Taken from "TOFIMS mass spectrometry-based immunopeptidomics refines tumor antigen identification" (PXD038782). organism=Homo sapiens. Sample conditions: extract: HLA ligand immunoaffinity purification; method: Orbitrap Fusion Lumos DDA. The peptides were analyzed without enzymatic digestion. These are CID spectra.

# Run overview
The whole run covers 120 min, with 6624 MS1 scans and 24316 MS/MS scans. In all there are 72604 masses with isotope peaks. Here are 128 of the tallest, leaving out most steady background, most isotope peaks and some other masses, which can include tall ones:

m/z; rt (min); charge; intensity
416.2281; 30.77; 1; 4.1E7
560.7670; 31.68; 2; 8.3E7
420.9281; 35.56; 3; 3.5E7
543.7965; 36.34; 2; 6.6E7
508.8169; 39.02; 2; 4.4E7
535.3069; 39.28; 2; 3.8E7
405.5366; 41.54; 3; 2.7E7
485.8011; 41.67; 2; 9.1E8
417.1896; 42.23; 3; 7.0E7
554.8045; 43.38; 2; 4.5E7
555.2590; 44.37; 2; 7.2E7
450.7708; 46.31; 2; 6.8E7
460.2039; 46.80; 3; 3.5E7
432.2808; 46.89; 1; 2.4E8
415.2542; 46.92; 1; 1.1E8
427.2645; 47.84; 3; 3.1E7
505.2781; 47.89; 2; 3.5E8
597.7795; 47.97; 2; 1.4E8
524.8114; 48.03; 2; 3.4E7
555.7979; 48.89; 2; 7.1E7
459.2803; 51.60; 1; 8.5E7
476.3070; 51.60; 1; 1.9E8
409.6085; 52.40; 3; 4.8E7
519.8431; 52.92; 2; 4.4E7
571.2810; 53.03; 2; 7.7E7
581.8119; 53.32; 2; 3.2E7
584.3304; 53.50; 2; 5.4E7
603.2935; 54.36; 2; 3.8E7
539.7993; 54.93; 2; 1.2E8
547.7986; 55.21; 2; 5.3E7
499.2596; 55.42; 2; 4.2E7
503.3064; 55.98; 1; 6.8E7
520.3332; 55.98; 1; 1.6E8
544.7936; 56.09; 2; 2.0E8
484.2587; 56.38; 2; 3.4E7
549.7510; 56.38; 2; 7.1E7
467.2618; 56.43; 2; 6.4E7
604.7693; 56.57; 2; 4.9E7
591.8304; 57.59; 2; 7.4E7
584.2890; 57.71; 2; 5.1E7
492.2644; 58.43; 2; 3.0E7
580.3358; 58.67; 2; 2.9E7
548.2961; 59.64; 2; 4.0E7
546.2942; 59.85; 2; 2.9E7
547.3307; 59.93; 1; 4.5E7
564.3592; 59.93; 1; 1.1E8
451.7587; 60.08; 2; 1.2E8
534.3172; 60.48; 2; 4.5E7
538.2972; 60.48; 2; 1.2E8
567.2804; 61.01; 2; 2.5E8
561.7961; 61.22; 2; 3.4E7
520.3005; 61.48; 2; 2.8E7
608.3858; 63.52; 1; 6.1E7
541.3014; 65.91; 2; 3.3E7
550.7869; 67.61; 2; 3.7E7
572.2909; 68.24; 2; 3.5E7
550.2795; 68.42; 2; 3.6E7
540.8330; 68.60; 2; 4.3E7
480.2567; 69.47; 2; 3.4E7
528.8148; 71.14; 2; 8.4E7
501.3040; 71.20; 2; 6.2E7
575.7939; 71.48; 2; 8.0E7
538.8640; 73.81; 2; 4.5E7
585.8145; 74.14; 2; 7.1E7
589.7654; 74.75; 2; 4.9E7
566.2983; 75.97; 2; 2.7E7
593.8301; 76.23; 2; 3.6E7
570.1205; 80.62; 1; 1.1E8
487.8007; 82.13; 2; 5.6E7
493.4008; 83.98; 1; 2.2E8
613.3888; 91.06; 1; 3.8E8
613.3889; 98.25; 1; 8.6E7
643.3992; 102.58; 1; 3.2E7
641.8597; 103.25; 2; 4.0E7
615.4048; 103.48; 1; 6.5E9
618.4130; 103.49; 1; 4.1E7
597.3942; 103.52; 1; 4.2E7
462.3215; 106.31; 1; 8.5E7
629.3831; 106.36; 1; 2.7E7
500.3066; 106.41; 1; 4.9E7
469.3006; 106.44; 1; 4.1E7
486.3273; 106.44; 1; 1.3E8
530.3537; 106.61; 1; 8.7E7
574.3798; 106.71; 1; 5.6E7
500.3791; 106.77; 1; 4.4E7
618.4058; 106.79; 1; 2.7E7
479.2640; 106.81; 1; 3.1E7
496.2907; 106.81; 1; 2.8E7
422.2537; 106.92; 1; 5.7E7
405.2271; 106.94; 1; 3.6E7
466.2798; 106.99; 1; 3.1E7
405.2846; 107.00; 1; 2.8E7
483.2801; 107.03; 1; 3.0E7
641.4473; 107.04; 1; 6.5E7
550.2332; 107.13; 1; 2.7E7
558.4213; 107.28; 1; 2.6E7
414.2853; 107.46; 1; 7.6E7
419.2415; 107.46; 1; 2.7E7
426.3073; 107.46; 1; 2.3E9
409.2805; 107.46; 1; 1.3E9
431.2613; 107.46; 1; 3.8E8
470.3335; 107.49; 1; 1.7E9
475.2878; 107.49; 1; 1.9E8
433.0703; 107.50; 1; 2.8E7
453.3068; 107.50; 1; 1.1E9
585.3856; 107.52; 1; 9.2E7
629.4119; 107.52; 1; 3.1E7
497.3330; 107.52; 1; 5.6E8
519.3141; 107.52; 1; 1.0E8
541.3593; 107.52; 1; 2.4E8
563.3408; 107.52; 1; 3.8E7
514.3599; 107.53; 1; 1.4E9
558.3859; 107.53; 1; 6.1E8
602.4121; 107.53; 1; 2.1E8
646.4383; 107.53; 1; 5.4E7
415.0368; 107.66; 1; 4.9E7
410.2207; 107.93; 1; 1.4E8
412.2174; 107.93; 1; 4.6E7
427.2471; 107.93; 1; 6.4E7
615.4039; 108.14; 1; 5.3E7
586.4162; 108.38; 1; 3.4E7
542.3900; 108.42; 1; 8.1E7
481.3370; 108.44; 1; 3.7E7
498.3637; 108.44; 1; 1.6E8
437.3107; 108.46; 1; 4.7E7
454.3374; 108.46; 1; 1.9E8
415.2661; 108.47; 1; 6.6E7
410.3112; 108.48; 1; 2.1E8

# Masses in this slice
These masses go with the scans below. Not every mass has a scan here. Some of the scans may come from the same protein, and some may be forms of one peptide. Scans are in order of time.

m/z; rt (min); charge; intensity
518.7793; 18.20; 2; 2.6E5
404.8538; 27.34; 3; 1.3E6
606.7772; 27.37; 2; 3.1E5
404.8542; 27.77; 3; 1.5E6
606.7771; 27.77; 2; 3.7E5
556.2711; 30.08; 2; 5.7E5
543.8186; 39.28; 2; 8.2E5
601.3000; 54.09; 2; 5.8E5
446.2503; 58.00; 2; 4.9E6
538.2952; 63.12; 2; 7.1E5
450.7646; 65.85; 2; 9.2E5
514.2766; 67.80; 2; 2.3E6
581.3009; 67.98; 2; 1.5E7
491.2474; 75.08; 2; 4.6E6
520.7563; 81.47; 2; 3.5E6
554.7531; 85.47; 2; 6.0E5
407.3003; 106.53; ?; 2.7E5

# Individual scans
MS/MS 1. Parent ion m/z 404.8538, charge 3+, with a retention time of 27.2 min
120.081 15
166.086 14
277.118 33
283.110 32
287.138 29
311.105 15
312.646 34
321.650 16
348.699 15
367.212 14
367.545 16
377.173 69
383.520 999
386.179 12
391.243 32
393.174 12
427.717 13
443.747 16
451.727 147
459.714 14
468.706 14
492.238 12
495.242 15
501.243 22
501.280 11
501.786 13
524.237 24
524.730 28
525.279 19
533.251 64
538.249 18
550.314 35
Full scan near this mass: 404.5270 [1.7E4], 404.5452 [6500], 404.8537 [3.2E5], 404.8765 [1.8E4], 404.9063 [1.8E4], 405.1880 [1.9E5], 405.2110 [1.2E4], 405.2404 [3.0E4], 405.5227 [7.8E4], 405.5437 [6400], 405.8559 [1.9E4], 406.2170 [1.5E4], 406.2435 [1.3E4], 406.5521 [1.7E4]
Labelled peaks: 166.086 is y1 +F; 451.727 is y7^2; 311.105 is b2 +M[Oxidation]Y; 459.714 is b7^2; 524.237 is b8^2 +E; 277.118 is y2-H2O; 386.179 is y6-H2O^2; 283.110 is a2; 383.520 is p-CH4SO^3; 495.242 is internal SNRH; 120.081 is immonium F
Peptide: M[Oxidation]YISNRHEF [0.99]

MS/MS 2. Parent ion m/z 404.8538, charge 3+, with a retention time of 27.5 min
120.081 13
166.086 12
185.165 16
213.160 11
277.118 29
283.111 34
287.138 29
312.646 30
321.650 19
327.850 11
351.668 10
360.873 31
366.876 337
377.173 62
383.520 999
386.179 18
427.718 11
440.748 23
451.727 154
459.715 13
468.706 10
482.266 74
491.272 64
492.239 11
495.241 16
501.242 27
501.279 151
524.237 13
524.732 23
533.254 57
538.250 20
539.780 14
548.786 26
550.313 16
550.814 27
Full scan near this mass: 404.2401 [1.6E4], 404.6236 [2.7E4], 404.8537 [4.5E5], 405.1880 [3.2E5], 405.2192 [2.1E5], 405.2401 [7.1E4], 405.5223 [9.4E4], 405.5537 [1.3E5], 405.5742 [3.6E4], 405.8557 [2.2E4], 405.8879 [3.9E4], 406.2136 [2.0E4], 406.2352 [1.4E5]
The same precursor as scan 1 and at about the same time. Recurring here: that scan's b7^2, b8^2, y1 and y7^2.
Labelled peaks: 166.086 is y1 +F; 351.668 is y5^2; 451.727 is y7^2 +IS; 533.254 is y8^2 +Y; 459.715 is b7^2; 524.237 is b8^2 +E; 277.118 is y2-H2O; 386.179 is y6-H2O^2; 283.111 is a2; 383.520 is p-CH4SO^3; 120.081 is immonium F
Peptide: M[Oxidation]YISNRHEF [0.90]

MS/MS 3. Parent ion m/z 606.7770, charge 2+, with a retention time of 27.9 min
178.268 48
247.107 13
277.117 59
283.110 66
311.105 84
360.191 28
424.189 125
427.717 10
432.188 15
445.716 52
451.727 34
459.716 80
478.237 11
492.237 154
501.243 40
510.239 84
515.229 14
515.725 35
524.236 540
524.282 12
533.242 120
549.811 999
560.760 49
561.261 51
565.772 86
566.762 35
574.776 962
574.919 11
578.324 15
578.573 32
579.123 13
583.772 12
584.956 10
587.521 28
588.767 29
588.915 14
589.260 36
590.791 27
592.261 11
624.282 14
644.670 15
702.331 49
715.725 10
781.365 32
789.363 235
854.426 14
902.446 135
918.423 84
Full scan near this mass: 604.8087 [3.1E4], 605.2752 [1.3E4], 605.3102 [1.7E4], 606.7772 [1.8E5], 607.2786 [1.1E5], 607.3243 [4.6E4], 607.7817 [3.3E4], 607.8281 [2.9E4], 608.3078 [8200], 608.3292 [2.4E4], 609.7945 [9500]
Same neutral mass as scan 1, at another charge. Recurring here: that scan's b2, b7^2, b8^2 and y7^2.
Labelled peaks: 432.188 is y3 +HEF; 702.331 is y5 +NR; 789.363 is y6 +S; 902.446 is y7 +I; 451.727 is y7^2; 311.105 is b2 +M[Oxidation]Y; 424.189 is b3 +I; 781.365 is b6 +SNR; 918.423 is b7 +H; 459.716 is b7^2; 524.236 is b8^2 +E; 277.117 is y2-H2O; 247.107 is b2-CH4SO; 360.191 is b3-CH4SO; 854.426 is b7-CH4SO; 515.229 is b8-H2O^2; 515.725 is b8-NH3^2; 283.110 is a2; 574.776 is p-CH4SO^2
Peptide: M[Oxidation]YISNRHEF [0.99]

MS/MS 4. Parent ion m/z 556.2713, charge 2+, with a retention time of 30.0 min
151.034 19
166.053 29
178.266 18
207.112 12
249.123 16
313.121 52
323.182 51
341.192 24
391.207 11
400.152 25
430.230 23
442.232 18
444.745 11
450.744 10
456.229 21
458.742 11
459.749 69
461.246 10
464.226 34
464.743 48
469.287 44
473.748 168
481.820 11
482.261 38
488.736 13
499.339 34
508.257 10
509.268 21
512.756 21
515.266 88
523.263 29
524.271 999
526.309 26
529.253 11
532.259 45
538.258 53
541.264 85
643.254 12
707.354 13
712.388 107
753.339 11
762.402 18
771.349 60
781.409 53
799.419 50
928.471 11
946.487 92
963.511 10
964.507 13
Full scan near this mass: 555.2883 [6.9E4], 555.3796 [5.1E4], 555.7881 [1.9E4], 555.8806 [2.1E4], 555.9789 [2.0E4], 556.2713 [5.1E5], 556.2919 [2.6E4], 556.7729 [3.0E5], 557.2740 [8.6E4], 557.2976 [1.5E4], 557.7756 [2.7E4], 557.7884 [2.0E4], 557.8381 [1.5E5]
Labelled peaks: 166.053 is y1 +M[Oxidation]; 313.121 is y2 +F; 400.152 is y3 +S; 643.254 is y5 +GW; 771.349 is y6 +K; 464.226 is y7^2 +R; 512.756 is y8^2 +P; 341.192 is b3 +SPR; 469.287 is b4 +K; 526.309 is b5 +G; 712.388 is b6 +W; 799.419 is b7 +S; 946.487 is b8 +F; 473.748 is b8^2; 249.123 is y2-CH4SO; 707.354 is y6-CH4SO; 753.339 is y6-H2O; 323.182 is b3-H2O; 781.409 is b7-H2O; 391.207 is b7-H2O^2; 928.471 is b8-H2O; 464.743 is b8-H2O^2; 524.271 is p-CH4SO^2
Peptide: SPRKGWSFM[Oxidation] [0.99]

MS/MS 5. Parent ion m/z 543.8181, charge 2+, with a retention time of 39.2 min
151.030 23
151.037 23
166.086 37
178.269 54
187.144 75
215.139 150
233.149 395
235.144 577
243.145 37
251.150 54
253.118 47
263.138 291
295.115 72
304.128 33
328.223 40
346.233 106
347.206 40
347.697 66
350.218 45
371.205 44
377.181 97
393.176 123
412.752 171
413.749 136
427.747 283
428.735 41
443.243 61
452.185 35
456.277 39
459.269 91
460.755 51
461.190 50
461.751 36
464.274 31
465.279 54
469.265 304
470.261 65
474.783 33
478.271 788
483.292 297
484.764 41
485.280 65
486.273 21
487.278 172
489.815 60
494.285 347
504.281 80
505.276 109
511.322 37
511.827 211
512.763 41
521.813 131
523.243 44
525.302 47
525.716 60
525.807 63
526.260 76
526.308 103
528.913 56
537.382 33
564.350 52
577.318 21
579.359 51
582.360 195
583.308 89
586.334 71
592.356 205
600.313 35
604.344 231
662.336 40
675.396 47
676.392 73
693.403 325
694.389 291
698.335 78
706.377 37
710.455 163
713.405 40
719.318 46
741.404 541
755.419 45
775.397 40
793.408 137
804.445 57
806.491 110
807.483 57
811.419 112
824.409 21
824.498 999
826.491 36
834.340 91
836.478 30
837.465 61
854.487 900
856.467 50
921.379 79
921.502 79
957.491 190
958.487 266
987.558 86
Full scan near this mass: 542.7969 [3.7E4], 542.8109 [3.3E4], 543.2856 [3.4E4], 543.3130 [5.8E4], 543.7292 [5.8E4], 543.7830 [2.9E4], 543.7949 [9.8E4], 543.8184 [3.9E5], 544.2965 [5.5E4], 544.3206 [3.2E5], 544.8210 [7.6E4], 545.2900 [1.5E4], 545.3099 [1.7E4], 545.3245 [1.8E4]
Labelled peaks: 233.149 is y2 +TL; 346.233 is y3 +I; 483.292 is y4 +H; 582.360 is y5 +V; 710.455 is y6 +K; 824.498 is y7 +N; 412.752 is y7^2; 987.558 is y8 +Y; 494.285 is y8^2; 263.138 is b2 +VY; 377.181 is b3 +N; 505.276 is b4 +K; 604.344 is b5 +V; 741.404 is b6 +H; 371.205 is b6^2; 854.487 is b7 +I; 427.747 is b7^2; 478.271 is b8^2 +T; 215.139 is y2-H2O; 328.223 is y3-H2O; 465.279 is y4-H2O; 564.350 is y5-H2O; 806.491 is y7-H2O; 485.280 is y8-H2O^2; 586.334 is b5-H2O; 836.478 is b7-H2O; 837.465 is b7-NH3; 469.265 is b8-H2O^2; 235.144 is a2; 713.405 is a6; 826.491 is a7; 243.145 is internal NK; 251.150 is internal HI; 350.218 is internal VHI
Peptide: VYNKVHITL [0.99]

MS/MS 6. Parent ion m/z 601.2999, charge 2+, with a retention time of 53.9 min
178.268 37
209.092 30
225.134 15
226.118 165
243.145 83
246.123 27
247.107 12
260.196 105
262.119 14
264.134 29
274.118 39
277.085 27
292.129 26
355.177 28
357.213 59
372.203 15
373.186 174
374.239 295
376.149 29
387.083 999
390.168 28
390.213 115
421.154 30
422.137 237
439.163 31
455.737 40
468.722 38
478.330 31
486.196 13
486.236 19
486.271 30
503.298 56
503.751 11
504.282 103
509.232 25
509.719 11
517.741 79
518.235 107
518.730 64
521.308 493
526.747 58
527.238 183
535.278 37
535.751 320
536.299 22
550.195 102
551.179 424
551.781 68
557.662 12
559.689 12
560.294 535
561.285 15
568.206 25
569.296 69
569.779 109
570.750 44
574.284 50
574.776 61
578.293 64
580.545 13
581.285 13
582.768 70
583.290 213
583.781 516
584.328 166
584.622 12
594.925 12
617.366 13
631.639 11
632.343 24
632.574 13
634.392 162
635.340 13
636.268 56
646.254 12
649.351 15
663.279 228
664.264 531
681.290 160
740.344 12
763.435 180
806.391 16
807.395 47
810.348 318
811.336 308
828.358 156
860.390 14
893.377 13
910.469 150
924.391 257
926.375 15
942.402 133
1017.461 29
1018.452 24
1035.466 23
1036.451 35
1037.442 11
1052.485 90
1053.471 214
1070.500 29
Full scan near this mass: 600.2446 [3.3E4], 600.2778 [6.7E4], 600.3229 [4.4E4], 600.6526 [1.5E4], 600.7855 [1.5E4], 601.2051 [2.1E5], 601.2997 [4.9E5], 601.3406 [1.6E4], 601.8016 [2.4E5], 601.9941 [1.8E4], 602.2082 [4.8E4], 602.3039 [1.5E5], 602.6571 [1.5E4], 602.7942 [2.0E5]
Labelled peaks: 260.196 is y2 +KI; 374.239 is y3 +N; 521.308 is y4 +F; 634.392 is y5 +L; 763.435 is y6 +E; 910.469 is y7 +M[Oxidation]; 455.737 is y7^2; 292.129 is b2 +QY; 439.163 is b3 +M[Oxidation]; 568.206 is b4 +E; 681.290 is b5 +L; 828.358 is b6 +F; 942.402 is b7 +N; 1070.500 is b8 +K; 535.751 is b8^2; 357.213 is y3-NH3; 503.298 is y4-H2O; 504.282 is y4-NH3; 617.366 is y5-NH3; 274.118 is b2-H2O; 421.154 is b3-H2O; 422.137 is b3-NH3; 550.195 is b4-H2O; 551.179 is b4-NH3; 663.279 is b5-H2O; 664.264 is b5-NH3; 810.348 is b6-H2O; 811.336 is b6-NH3; 924.391 is b7-H2O; 1052.485 is b8-H2O; 1053.471 is b8-NH3; 526.747 is b8-H2O^2; 527.238 is b8-NH3^2; 264.134 is a2; 569.296 is p-CH4SO^2; 243.145 is internal NK; 262.119 is internal FN; 277.085 is internal M[Oxidation]E; 390.168 is internal M[Oxidation]EL; 390.213 is internal FNK
Peptide: QYM[Oxidation]ELFNKI [0.99]

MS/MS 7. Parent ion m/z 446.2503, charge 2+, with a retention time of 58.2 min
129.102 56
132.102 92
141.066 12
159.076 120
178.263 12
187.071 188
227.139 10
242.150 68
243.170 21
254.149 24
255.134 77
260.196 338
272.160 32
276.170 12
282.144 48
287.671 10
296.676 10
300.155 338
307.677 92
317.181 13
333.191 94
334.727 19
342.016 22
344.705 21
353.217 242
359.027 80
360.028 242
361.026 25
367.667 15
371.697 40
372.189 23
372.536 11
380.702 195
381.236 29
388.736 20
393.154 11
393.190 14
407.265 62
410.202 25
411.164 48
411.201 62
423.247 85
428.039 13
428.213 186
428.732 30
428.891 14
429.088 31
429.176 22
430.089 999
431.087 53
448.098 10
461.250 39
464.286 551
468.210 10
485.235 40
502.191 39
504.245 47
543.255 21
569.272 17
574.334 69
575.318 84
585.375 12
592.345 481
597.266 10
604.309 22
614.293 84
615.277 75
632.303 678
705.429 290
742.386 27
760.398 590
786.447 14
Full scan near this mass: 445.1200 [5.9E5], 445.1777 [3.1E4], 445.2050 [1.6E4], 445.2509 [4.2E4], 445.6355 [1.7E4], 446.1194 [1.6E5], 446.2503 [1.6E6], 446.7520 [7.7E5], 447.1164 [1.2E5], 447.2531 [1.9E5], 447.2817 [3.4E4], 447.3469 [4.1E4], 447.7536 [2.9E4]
Labelled peaks: 132.102 is y1 +I; 260.196 is y2 +K; 407.265 is y3 +F; 464.286 is y4 +G; 592.345 is y5 +Q; 296.676 is y5^2; 705.429 is y6 +L; 353.217 is y6^2; 388.736 is y7^2 +A; 187.071 is b2 +DA; 300.155 is b3 +L; 428.213 is b4 +Q; 485.235 is b5 +G; 632.303 is b6 +F; 760.398 is b7 +K; 380.702 is b7^2; 243.170 is y2-NH3; 575.318 is y5-NH3; 344.705 is y6-NH3^2; 282.144 is b3-H2O; 410.202 is b4-H2O; 468.210 is b5-NH3; 614.293 is b6-H2O; 615.277 is b6-NH3; 742.386 is b7-H2O; 371.697 is b7-H2O^2; 372.189 is b7-NH3^2; 159.076 is a2; 272.160 is a3; 604.309 is a6; 242.150 is internal LQ; 276.170 is internal FK; 333.191 is internal GFK; 461.250 is internal QGFK
Peptide: DALQGFKI [0.99]

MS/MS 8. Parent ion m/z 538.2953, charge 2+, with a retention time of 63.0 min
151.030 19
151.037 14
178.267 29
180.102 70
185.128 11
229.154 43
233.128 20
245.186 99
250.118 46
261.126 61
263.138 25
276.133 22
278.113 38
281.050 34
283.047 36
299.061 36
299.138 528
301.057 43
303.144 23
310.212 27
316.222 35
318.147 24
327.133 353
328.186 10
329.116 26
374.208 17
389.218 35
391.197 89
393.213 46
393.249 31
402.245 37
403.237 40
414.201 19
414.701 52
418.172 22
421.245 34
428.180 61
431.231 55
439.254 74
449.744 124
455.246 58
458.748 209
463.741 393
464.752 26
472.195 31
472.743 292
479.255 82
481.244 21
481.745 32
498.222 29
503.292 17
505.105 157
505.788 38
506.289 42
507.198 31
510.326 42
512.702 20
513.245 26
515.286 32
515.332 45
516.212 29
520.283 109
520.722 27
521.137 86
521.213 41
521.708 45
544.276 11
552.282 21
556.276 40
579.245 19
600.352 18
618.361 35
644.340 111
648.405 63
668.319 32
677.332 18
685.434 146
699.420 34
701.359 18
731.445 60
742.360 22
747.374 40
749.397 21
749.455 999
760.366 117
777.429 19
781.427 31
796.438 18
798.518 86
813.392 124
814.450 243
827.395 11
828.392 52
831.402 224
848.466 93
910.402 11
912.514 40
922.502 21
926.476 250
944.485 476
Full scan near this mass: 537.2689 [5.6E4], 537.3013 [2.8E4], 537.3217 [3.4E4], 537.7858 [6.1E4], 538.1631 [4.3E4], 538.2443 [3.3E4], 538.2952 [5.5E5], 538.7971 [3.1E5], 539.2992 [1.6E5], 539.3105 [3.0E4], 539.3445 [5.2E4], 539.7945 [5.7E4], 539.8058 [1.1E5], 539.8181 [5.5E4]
Labelled peaks: 245.186 is y2 +LL; 316.222 is y3 +A; 648.405 is y6 +KGF; 749.455 is y7 +T; 912.514 is y8 +Y; 327.133 is b2 +YY; 428.180 is b3 +T; 556.276 is b4 +K; 760.366 is b6 +GF; 831.402 is b7 +A; 944.485 is b8 +L; 472.743 is b8^2; 731.445 is y7-H2O; 742.360 is b6-H2O; 813.392 is b7-H2O; 926.476 is b8-H2O; 463.741 is b8-H2O^2; 299.138 is a2; 185.128 is internal AL; 276.133 is internal GFA; 389.218 is internal GFAL; 393.213 is internal YTK
Peptide: YYTKGFALL [0.99]

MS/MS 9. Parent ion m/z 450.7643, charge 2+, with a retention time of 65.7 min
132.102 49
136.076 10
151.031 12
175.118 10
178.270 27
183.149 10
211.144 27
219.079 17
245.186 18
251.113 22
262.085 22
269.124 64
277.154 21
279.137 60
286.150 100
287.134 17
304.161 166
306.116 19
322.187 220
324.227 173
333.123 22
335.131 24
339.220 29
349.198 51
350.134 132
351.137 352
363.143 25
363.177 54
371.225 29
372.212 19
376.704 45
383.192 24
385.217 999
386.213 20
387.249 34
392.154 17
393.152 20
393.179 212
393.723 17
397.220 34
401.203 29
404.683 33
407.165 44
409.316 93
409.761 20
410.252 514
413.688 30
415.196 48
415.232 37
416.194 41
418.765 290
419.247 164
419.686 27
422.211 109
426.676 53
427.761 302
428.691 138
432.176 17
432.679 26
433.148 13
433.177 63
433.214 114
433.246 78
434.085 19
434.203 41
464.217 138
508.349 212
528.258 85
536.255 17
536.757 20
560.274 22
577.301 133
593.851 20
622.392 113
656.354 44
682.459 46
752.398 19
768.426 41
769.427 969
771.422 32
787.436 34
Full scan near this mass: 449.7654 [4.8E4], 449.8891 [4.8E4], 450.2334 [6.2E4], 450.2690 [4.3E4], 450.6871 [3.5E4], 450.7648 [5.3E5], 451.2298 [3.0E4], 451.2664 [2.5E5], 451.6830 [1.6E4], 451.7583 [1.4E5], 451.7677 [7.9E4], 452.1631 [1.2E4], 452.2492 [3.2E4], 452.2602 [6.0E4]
Labelled peaks: 132.102 is y1 +I; 279.137 is y2 +M[Oxidation]; 393.179 is y3 +N; 464.217 is y4 +A; 577.301 is y5 +I; 787.436 is y7 +PI; 211.144 is b2 +LP; 324.227 is b3 +I; 508.349 is b5 +IA; 622.392 is b6 +N; 769.427 is b7 +M[Oxidation]; 560.274 is y5-NH3; 752.398 is b7-NH3; 183.149 is a2; 418.765 is p-CH4SO^2; 333.123 is internal ANM[Oxidation]
Peptide: LPIIANM[Oxidation]I [0.99]

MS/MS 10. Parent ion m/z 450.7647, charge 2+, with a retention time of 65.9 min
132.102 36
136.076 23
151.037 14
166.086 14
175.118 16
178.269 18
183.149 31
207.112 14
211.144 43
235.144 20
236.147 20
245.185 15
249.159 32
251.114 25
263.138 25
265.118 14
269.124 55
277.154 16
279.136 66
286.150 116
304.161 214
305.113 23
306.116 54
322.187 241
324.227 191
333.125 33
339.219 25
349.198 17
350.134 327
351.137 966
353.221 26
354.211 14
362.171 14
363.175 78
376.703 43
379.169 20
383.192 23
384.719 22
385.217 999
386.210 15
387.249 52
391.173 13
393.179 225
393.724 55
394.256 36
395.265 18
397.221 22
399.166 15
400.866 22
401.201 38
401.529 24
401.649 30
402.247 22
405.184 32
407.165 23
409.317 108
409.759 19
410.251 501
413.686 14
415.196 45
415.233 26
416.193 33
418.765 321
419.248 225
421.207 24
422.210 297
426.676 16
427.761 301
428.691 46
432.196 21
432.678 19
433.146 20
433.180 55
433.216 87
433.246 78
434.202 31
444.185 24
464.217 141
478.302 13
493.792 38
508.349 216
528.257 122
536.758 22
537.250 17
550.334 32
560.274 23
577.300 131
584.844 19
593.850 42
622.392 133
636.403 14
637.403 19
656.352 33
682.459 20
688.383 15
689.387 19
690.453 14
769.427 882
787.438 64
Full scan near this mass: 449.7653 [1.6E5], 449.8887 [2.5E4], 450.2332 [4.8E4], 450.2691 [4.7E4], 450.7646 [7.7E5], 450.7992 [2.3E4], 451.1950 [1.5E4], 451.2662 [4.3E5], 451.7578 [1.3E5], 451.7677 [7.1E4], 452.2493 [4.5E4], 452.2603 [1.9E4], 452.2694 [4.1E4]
Same precursor as scan 9 and at about the same time. The peaks in common include that scan's b6, b7, y1, y2, y3, y4, y5 and y7.
Labelled peaks: 132.102 is y1 +I; 279.136 is y2 +M[Oxidation]; 393.179 is y3 +N; 464.217 is y4 +A; 577.300 is y5 +I; 787.438 is y7 +PI; 211.144 is b2 +LP; 324.227 is b3 +I; 508.349 is b5 +IA; 622.392 is b6 +N; 769.427 is b7 +M[Oxidation]; 560.274 is y5-NH3; 183.149 is a2; 418.765 is p-CH4SO^2; 333.125 is internal ANM[Oxidation]; 395.265 is internal PIIA
Peptide: LPIIANM[Oxidation]I [0.99]

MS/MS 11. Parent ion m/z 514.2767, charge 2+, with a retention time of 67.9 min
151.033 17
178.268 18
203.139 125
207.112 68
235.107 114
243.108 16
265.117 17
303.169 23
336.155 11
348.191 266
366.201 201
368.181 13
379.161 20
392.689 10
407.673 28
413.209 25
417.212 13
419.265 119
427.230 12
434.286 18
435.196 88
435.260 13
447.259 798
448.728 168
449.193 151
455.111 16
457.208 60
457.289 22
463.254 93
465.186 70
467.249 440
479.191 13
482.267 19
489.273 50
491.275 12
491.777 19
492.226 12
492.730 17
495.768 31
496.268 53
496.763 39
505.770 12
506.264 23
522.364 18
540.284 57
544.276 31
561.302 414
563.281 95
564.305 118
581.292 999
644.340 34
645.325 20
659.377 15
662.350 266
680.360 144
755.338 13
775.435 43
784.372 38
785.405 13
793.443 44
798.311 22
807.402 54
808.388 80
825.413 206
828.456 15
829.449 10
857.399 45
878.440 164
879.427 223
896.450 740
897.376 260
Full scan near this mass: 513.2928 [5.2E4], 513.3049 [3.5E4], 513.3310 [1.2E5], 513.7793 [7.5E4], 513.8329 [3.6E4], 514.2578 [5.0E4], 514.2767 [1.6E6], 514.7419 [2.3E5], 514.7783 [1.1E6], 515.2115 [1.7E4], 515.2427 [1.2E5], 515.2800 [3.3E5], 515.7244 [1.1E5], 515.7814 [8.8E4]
Labelled peaks: 203.139 is y2 +AL; 366.201 is y3 +Y; 467.249 is y4 +T; 581.292 is y5 +N; 680.360 is y6 +V; 793.443 is y7 +L; 235.107 is b2 +AY; 348.191 is b3 +L; 447.259 is b4 +V; 561.302 is b5 +N; 662.350 is b6 +T; 825.413 is b7 +Y; 896.450 is b8 +A; 563.281 is y5-H2O; 775.435 is y7-H2O; 544.276 is b5-NH3; 644.340 is b6-H2O; 645.325 is b6-NH3; 807.402 is b7-H2O; 808.388 is b7-NH3; 878.440 is b8-H2O; 879.427 is b8-NH3; 207.112 is a2; 419.265 is a4; 265.117 is internal TY; 336.155 is internal TYA; 379.161 is internal NTY
Peptide: AYLVNTYAL [0.99]

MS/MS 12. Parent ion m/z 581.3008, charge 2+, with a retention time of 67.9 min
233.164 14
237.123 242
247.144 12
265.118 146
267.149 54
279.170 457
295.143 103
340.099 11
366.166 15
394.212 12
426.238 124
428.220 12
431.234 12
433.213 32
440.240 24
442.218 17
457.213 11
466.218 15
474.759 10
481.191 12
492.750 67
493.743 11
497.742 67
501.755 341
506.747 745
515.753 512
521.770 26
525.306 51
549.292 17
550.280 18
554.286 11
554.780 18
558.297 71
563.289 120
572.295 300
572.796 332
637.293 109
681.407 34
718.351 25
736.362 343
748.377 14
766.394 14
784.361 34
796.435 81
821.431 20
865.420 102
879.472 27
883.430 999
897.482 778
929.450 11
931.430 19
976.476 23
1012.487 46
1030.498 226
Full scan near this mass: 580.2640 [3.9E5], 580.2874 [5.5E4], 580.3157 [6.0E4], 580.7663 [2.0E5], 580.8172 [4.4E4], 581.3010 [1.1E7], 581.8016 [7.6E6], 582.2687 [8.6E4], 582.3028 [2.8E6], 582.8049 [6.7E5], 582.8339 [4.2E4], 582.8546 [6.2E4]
Labelled peaks: 279.170 is y2 +FL; 426.238 is y3 +F; 525.306 is y4 +V; 681.407 is y5 +R; 796.435 is y6 +D; 897.482 is y7 +T; 265.118 is b2 +TY; 366.166 is b3 +T; 481.191 is b4 +D; 637.293 is b5 +R; 736.362 is b6 +V; 883.430 is b7 +F; 442.218 is b7^2; 1030.498 is b8 +F; 515.753 is b8^2; 879.472 is y7-H2O; 440.240 is y7-H2O^2; 521.770 is y8-H2O^2; 718.351 is b6-H2O; 865.420 is b7-H2O; 433.213 is b7-H2O^2; 1012.487 is b8-H2O; 506.747 is b8-H2O^2; 237.123 is a2; 572.295 is p-H2O^2; 247.144 is internal VF; 267.149 is internal FF-CO; 295.143 is internal FF; 394.212 is internal VFF; 572.796 is p-H2O^2+i
Peptide: TYTDRVFFL [0.99]

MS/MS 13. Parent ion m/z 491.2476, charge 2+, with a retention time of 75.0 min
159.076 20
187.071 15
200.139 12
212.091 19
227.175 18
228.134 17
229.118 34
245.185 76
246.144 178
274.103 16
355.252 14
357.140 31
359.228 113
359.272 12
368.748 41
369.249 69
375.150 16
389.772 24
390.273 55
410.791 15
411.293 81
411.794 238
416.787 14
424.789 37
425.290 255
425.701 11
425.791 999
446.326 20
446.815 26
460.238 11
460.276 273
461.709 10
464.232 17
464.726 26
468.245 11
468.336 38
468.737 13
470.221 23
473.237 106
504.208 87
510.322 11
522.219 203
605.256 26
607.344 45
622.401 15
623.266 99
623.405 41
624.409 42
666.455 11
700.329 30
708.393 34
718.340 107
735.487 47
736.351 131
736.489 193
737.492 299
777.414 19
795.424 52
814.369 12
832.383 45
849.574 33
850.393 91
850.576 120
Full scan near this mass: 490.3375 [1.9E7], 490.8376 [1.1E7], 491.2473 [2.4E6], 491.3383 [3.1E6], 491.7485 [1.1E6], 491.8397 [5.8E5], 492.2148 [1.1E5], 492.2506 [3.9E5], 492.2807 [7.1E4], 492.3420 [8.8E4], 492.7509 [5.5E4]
Labelled peaks: 246.144 is y2 +NI; 359.228 is y3 +I; 460.276 is y4 +T; 607.344 is y5 +F; 708.393 is y6 +T; 795.424 is y7 +S; 187.071 is b2 +DA; 274.103 is b3 +S; 375.150 is b4 +T; 522.219 is b5 +F; 623.266 is b6 +T; 736.351 is b7 +I; 850.393 is b8 +N; 228.134 is y2-H2O; 229.118 is y2-NH3; 777.414 is y7-H2O; 357.140 is b4-H2O; 504.208 is b5-H2O; 605.256 is b6-H2O; 718.340 is b7-H2O; 832.383 is b8-H2O; 159.076 is a2
Peptide: DASTFTINI [0.99]

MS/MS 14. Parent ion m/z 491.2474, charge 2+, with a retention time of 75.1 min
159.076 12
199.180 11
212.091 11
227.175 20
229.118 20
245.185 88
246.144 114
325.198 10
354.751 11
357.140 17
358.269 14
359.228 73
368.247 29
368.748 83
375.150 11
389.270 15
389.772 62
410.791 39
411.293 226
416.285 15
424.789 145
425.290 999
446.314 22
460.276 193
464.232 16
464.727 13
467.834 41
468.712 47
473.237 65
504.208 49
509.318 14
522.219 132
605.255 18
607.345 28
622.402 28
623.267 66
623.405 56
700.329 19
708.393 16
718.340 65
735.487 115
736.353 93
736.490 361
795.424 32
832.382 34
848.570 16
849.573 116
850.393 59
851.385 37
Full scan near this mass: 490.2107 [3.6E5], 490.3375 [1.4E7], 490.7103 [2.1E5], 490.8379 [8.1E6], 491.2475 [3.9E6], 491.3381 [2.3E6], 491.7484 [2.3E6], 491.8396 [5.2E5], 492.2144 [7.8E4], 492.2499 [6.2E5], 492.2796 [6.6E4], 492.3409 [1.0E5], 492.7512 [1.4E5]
Same precursor as scan 13 and at about the same time. Recurring here: scan 13's b7, b8, y2, y3, y4, y5, y6 and y7.
Labelled peaks: 246.144 is y2 +NI; 359.228 is y3 +I; 460.276 is y4 +T; 607.345 is y5 +F; 708.393 is y6 +T; 795.424 is y7 +S; 375.150 is b4; 522.219 is b5 +F; 623.267 is b6 +T; 736.353 is b7 +I; 850.393 is b8 +N; 229.118 is y2-NH3; 357.140 is b4-H2O; 504.208 is b5-H2O; 605.255 is b6-H2O; 718.340 is b7-H2O; 832.382 is b8-H2O; 159.076 is a2
Peptide: DASTFTINI [0.99]

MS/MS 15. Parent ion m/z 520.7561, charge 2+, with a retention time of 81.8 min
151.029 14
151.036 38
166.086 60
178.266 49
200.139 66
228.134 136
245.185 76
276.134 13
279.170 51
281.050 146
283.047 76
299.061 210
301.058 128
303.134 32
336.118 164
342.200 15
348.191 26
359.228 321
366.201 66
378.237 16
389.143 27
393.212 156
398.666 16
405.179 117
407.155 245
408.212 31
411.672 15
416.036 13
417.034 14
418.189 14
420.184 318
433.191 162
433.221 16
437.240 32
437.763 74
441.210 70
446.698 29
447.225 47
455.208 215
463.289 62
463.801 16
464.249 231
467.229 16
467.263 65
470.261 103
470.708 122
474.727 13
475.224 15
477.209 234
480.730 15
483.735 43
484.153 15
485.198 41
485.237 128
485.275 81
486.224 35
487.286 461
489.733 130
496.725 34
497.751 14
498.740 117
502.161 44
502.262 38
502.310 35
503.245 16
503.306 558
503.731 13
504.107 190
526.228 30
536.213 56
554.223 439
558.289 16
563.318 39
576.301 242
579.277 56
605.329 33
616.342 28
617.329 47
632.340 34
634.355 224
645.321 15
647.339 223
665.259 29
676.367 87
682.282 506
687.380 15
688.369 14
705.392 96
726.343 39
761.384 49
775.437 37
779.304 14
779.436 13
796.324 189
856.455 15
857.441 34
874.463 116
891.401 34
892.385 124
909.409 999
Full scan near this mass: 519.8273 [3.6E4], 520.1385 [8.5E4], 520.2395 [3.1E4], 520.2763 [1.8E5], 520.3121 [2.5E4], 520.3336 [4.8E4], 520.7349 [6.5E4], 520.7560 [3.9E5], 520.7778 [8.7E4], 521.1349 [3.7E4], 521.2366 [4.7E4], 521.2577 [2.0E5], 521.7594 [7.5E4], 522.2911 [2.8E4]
Labelled peaks: 245.185 is y2 +LI; 359.228 is y3 +N; 487.286 is y4 +Q; 634.355 is y5 +F; 705.392 is y6 +A; 336.118 is b3 +DGY; 407.155 is b4 +A; 554.223 is b5 +F; 682.282 is b6 +Q; 796.324 is b7 +N; 909.409 is b8 +L; 342.200 is y3-NH3; 470.261 is y4-NH3; 617.329 is y5-NH3; 688.369 is y6-NH3; 389.143 is b4-H2O; 536.213 is b5-H2O; 665.259 is b6-NH3; 779.304 is b7-NH3; 891.401 is b8-H2O; 892.385 is b8-NH3; 526.228 is a5; 200.139 is internal NL-CO; 228.134 is internal NL; 276.134 is internal FQ
Peptide: DGYAFQNLI [0.99]
Probably mixed in: VFTEVANLF, charge 2, m/z 520.28; its peaks: 166.086 is y1; 279.170 is y2; 348.191 is b3; 393.212 is y3; 464.249 is y4; 563.318 is y5; 576.301 is b5; 647.339 is b6; 761.384 is b7; 874.463 is b8

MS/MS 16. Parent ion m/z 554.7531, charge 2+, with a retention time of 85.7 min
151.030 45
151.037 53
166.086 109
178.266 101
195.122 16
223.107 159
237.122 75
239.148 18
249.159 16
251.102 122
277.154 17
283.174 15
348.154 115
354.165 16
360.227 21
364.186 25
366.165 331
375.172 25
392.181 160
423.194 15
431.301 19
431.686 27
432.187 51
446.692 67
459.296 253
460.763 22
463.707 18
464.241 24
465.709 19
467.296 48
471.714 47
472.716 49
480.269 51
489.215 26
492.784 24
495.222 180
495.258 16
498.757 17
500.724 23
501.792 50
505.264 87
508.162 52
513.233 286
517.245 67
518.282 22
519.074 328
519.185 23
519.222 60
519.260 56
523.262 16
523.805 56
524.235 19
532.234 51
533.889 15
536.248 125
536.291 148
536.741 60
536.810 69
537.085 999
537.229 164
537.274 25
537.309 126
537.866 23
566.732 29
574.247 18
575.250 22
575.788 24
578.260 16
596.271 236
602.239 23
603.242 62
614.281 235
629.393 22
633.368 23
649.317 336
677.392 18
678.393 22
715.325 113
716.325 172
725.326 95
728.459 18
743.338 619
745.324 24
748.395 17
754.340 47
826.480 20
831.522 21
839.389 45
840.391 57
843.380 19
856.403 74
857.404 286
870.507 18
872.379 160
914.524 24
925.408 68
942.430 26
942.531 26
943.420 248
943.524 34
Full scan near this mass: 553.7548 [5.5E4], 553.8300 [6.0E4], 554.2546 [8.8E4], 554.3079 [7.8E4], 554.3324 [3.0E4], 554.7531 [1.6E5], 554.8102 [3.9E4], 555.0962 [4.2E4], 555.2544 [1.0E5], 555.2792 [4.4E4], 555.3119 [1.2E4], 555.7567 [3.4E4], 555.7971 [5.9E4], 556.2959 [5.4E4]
Labelled peaks: 166.086 is y1 +F; 237.122 is y2 +A; 366.165 is y3 +E; 513.233 is y4 +F; 614.281 is y5 +T; 251.102 is b2 +SY; 348.154 is b3 +P; 495.222 is b4 +F; 596.271 is b5 +T; 743.338 is b6 +F; 872.379 is b7 +E; 943.420 is b8 +A; 840.391 is y7-H2O; 578.260 is b5-H2O; 725.326 is b6-H2O; 925.408 is b8-H2O; 223.107 is a2
Peptide: SYPFTFEAF [0.99]

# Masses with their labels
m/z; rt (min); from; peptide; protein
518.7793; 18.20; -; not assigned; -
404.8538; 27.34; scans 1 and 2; M[Oxidation]YISNRHEF; PLOD2
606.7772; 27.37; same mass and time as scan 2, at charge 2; M[Oxidation]YISNRHEF; PLOD2
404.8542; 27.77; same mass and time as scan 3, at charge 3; M[Oxidation]YISNRHEF; PLOD2
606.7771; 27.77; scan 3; M[Oxidation]YISNRHEF; PLOD2
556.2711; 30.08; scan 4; SPRKGWSFM[Oxidation]; PLOD2
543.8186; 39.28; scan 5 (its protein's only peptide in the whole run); VYNKVHITL; PCBD1 (rests on one peptide)
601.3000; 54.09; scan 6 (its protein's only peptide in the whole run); QYM[Oxidation]ELFNKI; MED20 (rests on one peptide)
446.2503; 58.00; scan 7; DALQGFKI; SNRPB2 (or a close relative)
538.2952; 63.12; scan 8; YYTKGFALL; PLOD2
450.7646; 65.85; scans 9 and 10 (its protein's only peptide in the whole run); LPIIANM[Oxidation]I; ARMCX2 (rests on one peptide)
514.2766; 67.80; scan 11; AYLVNTYAL; MTCH2
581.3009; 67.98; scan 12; TYTDRVFFL; PLXNB2
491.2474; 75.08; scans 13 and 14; DASTFTINI; PLOD2 (or a close relative)
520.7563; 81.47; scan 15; DGYAFQNLI; TLK2
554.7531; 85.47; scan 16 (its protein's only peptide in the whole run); SYPFTFEAF; MKS1 (rests on one peptide)
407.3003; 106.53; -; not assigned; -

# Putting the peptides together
- Scans 1, 2, 3, 4, 8, 13 and 14: 4 peptides of Procollagen-lysine,2-oxoglutarate 5-dioxygenase 2 (PLOD2, O00469). These scans cover residues 504-512, 641-649, 668-676 and 701-709 of its 737 residues. 1 of the peptides could also come from a close relative.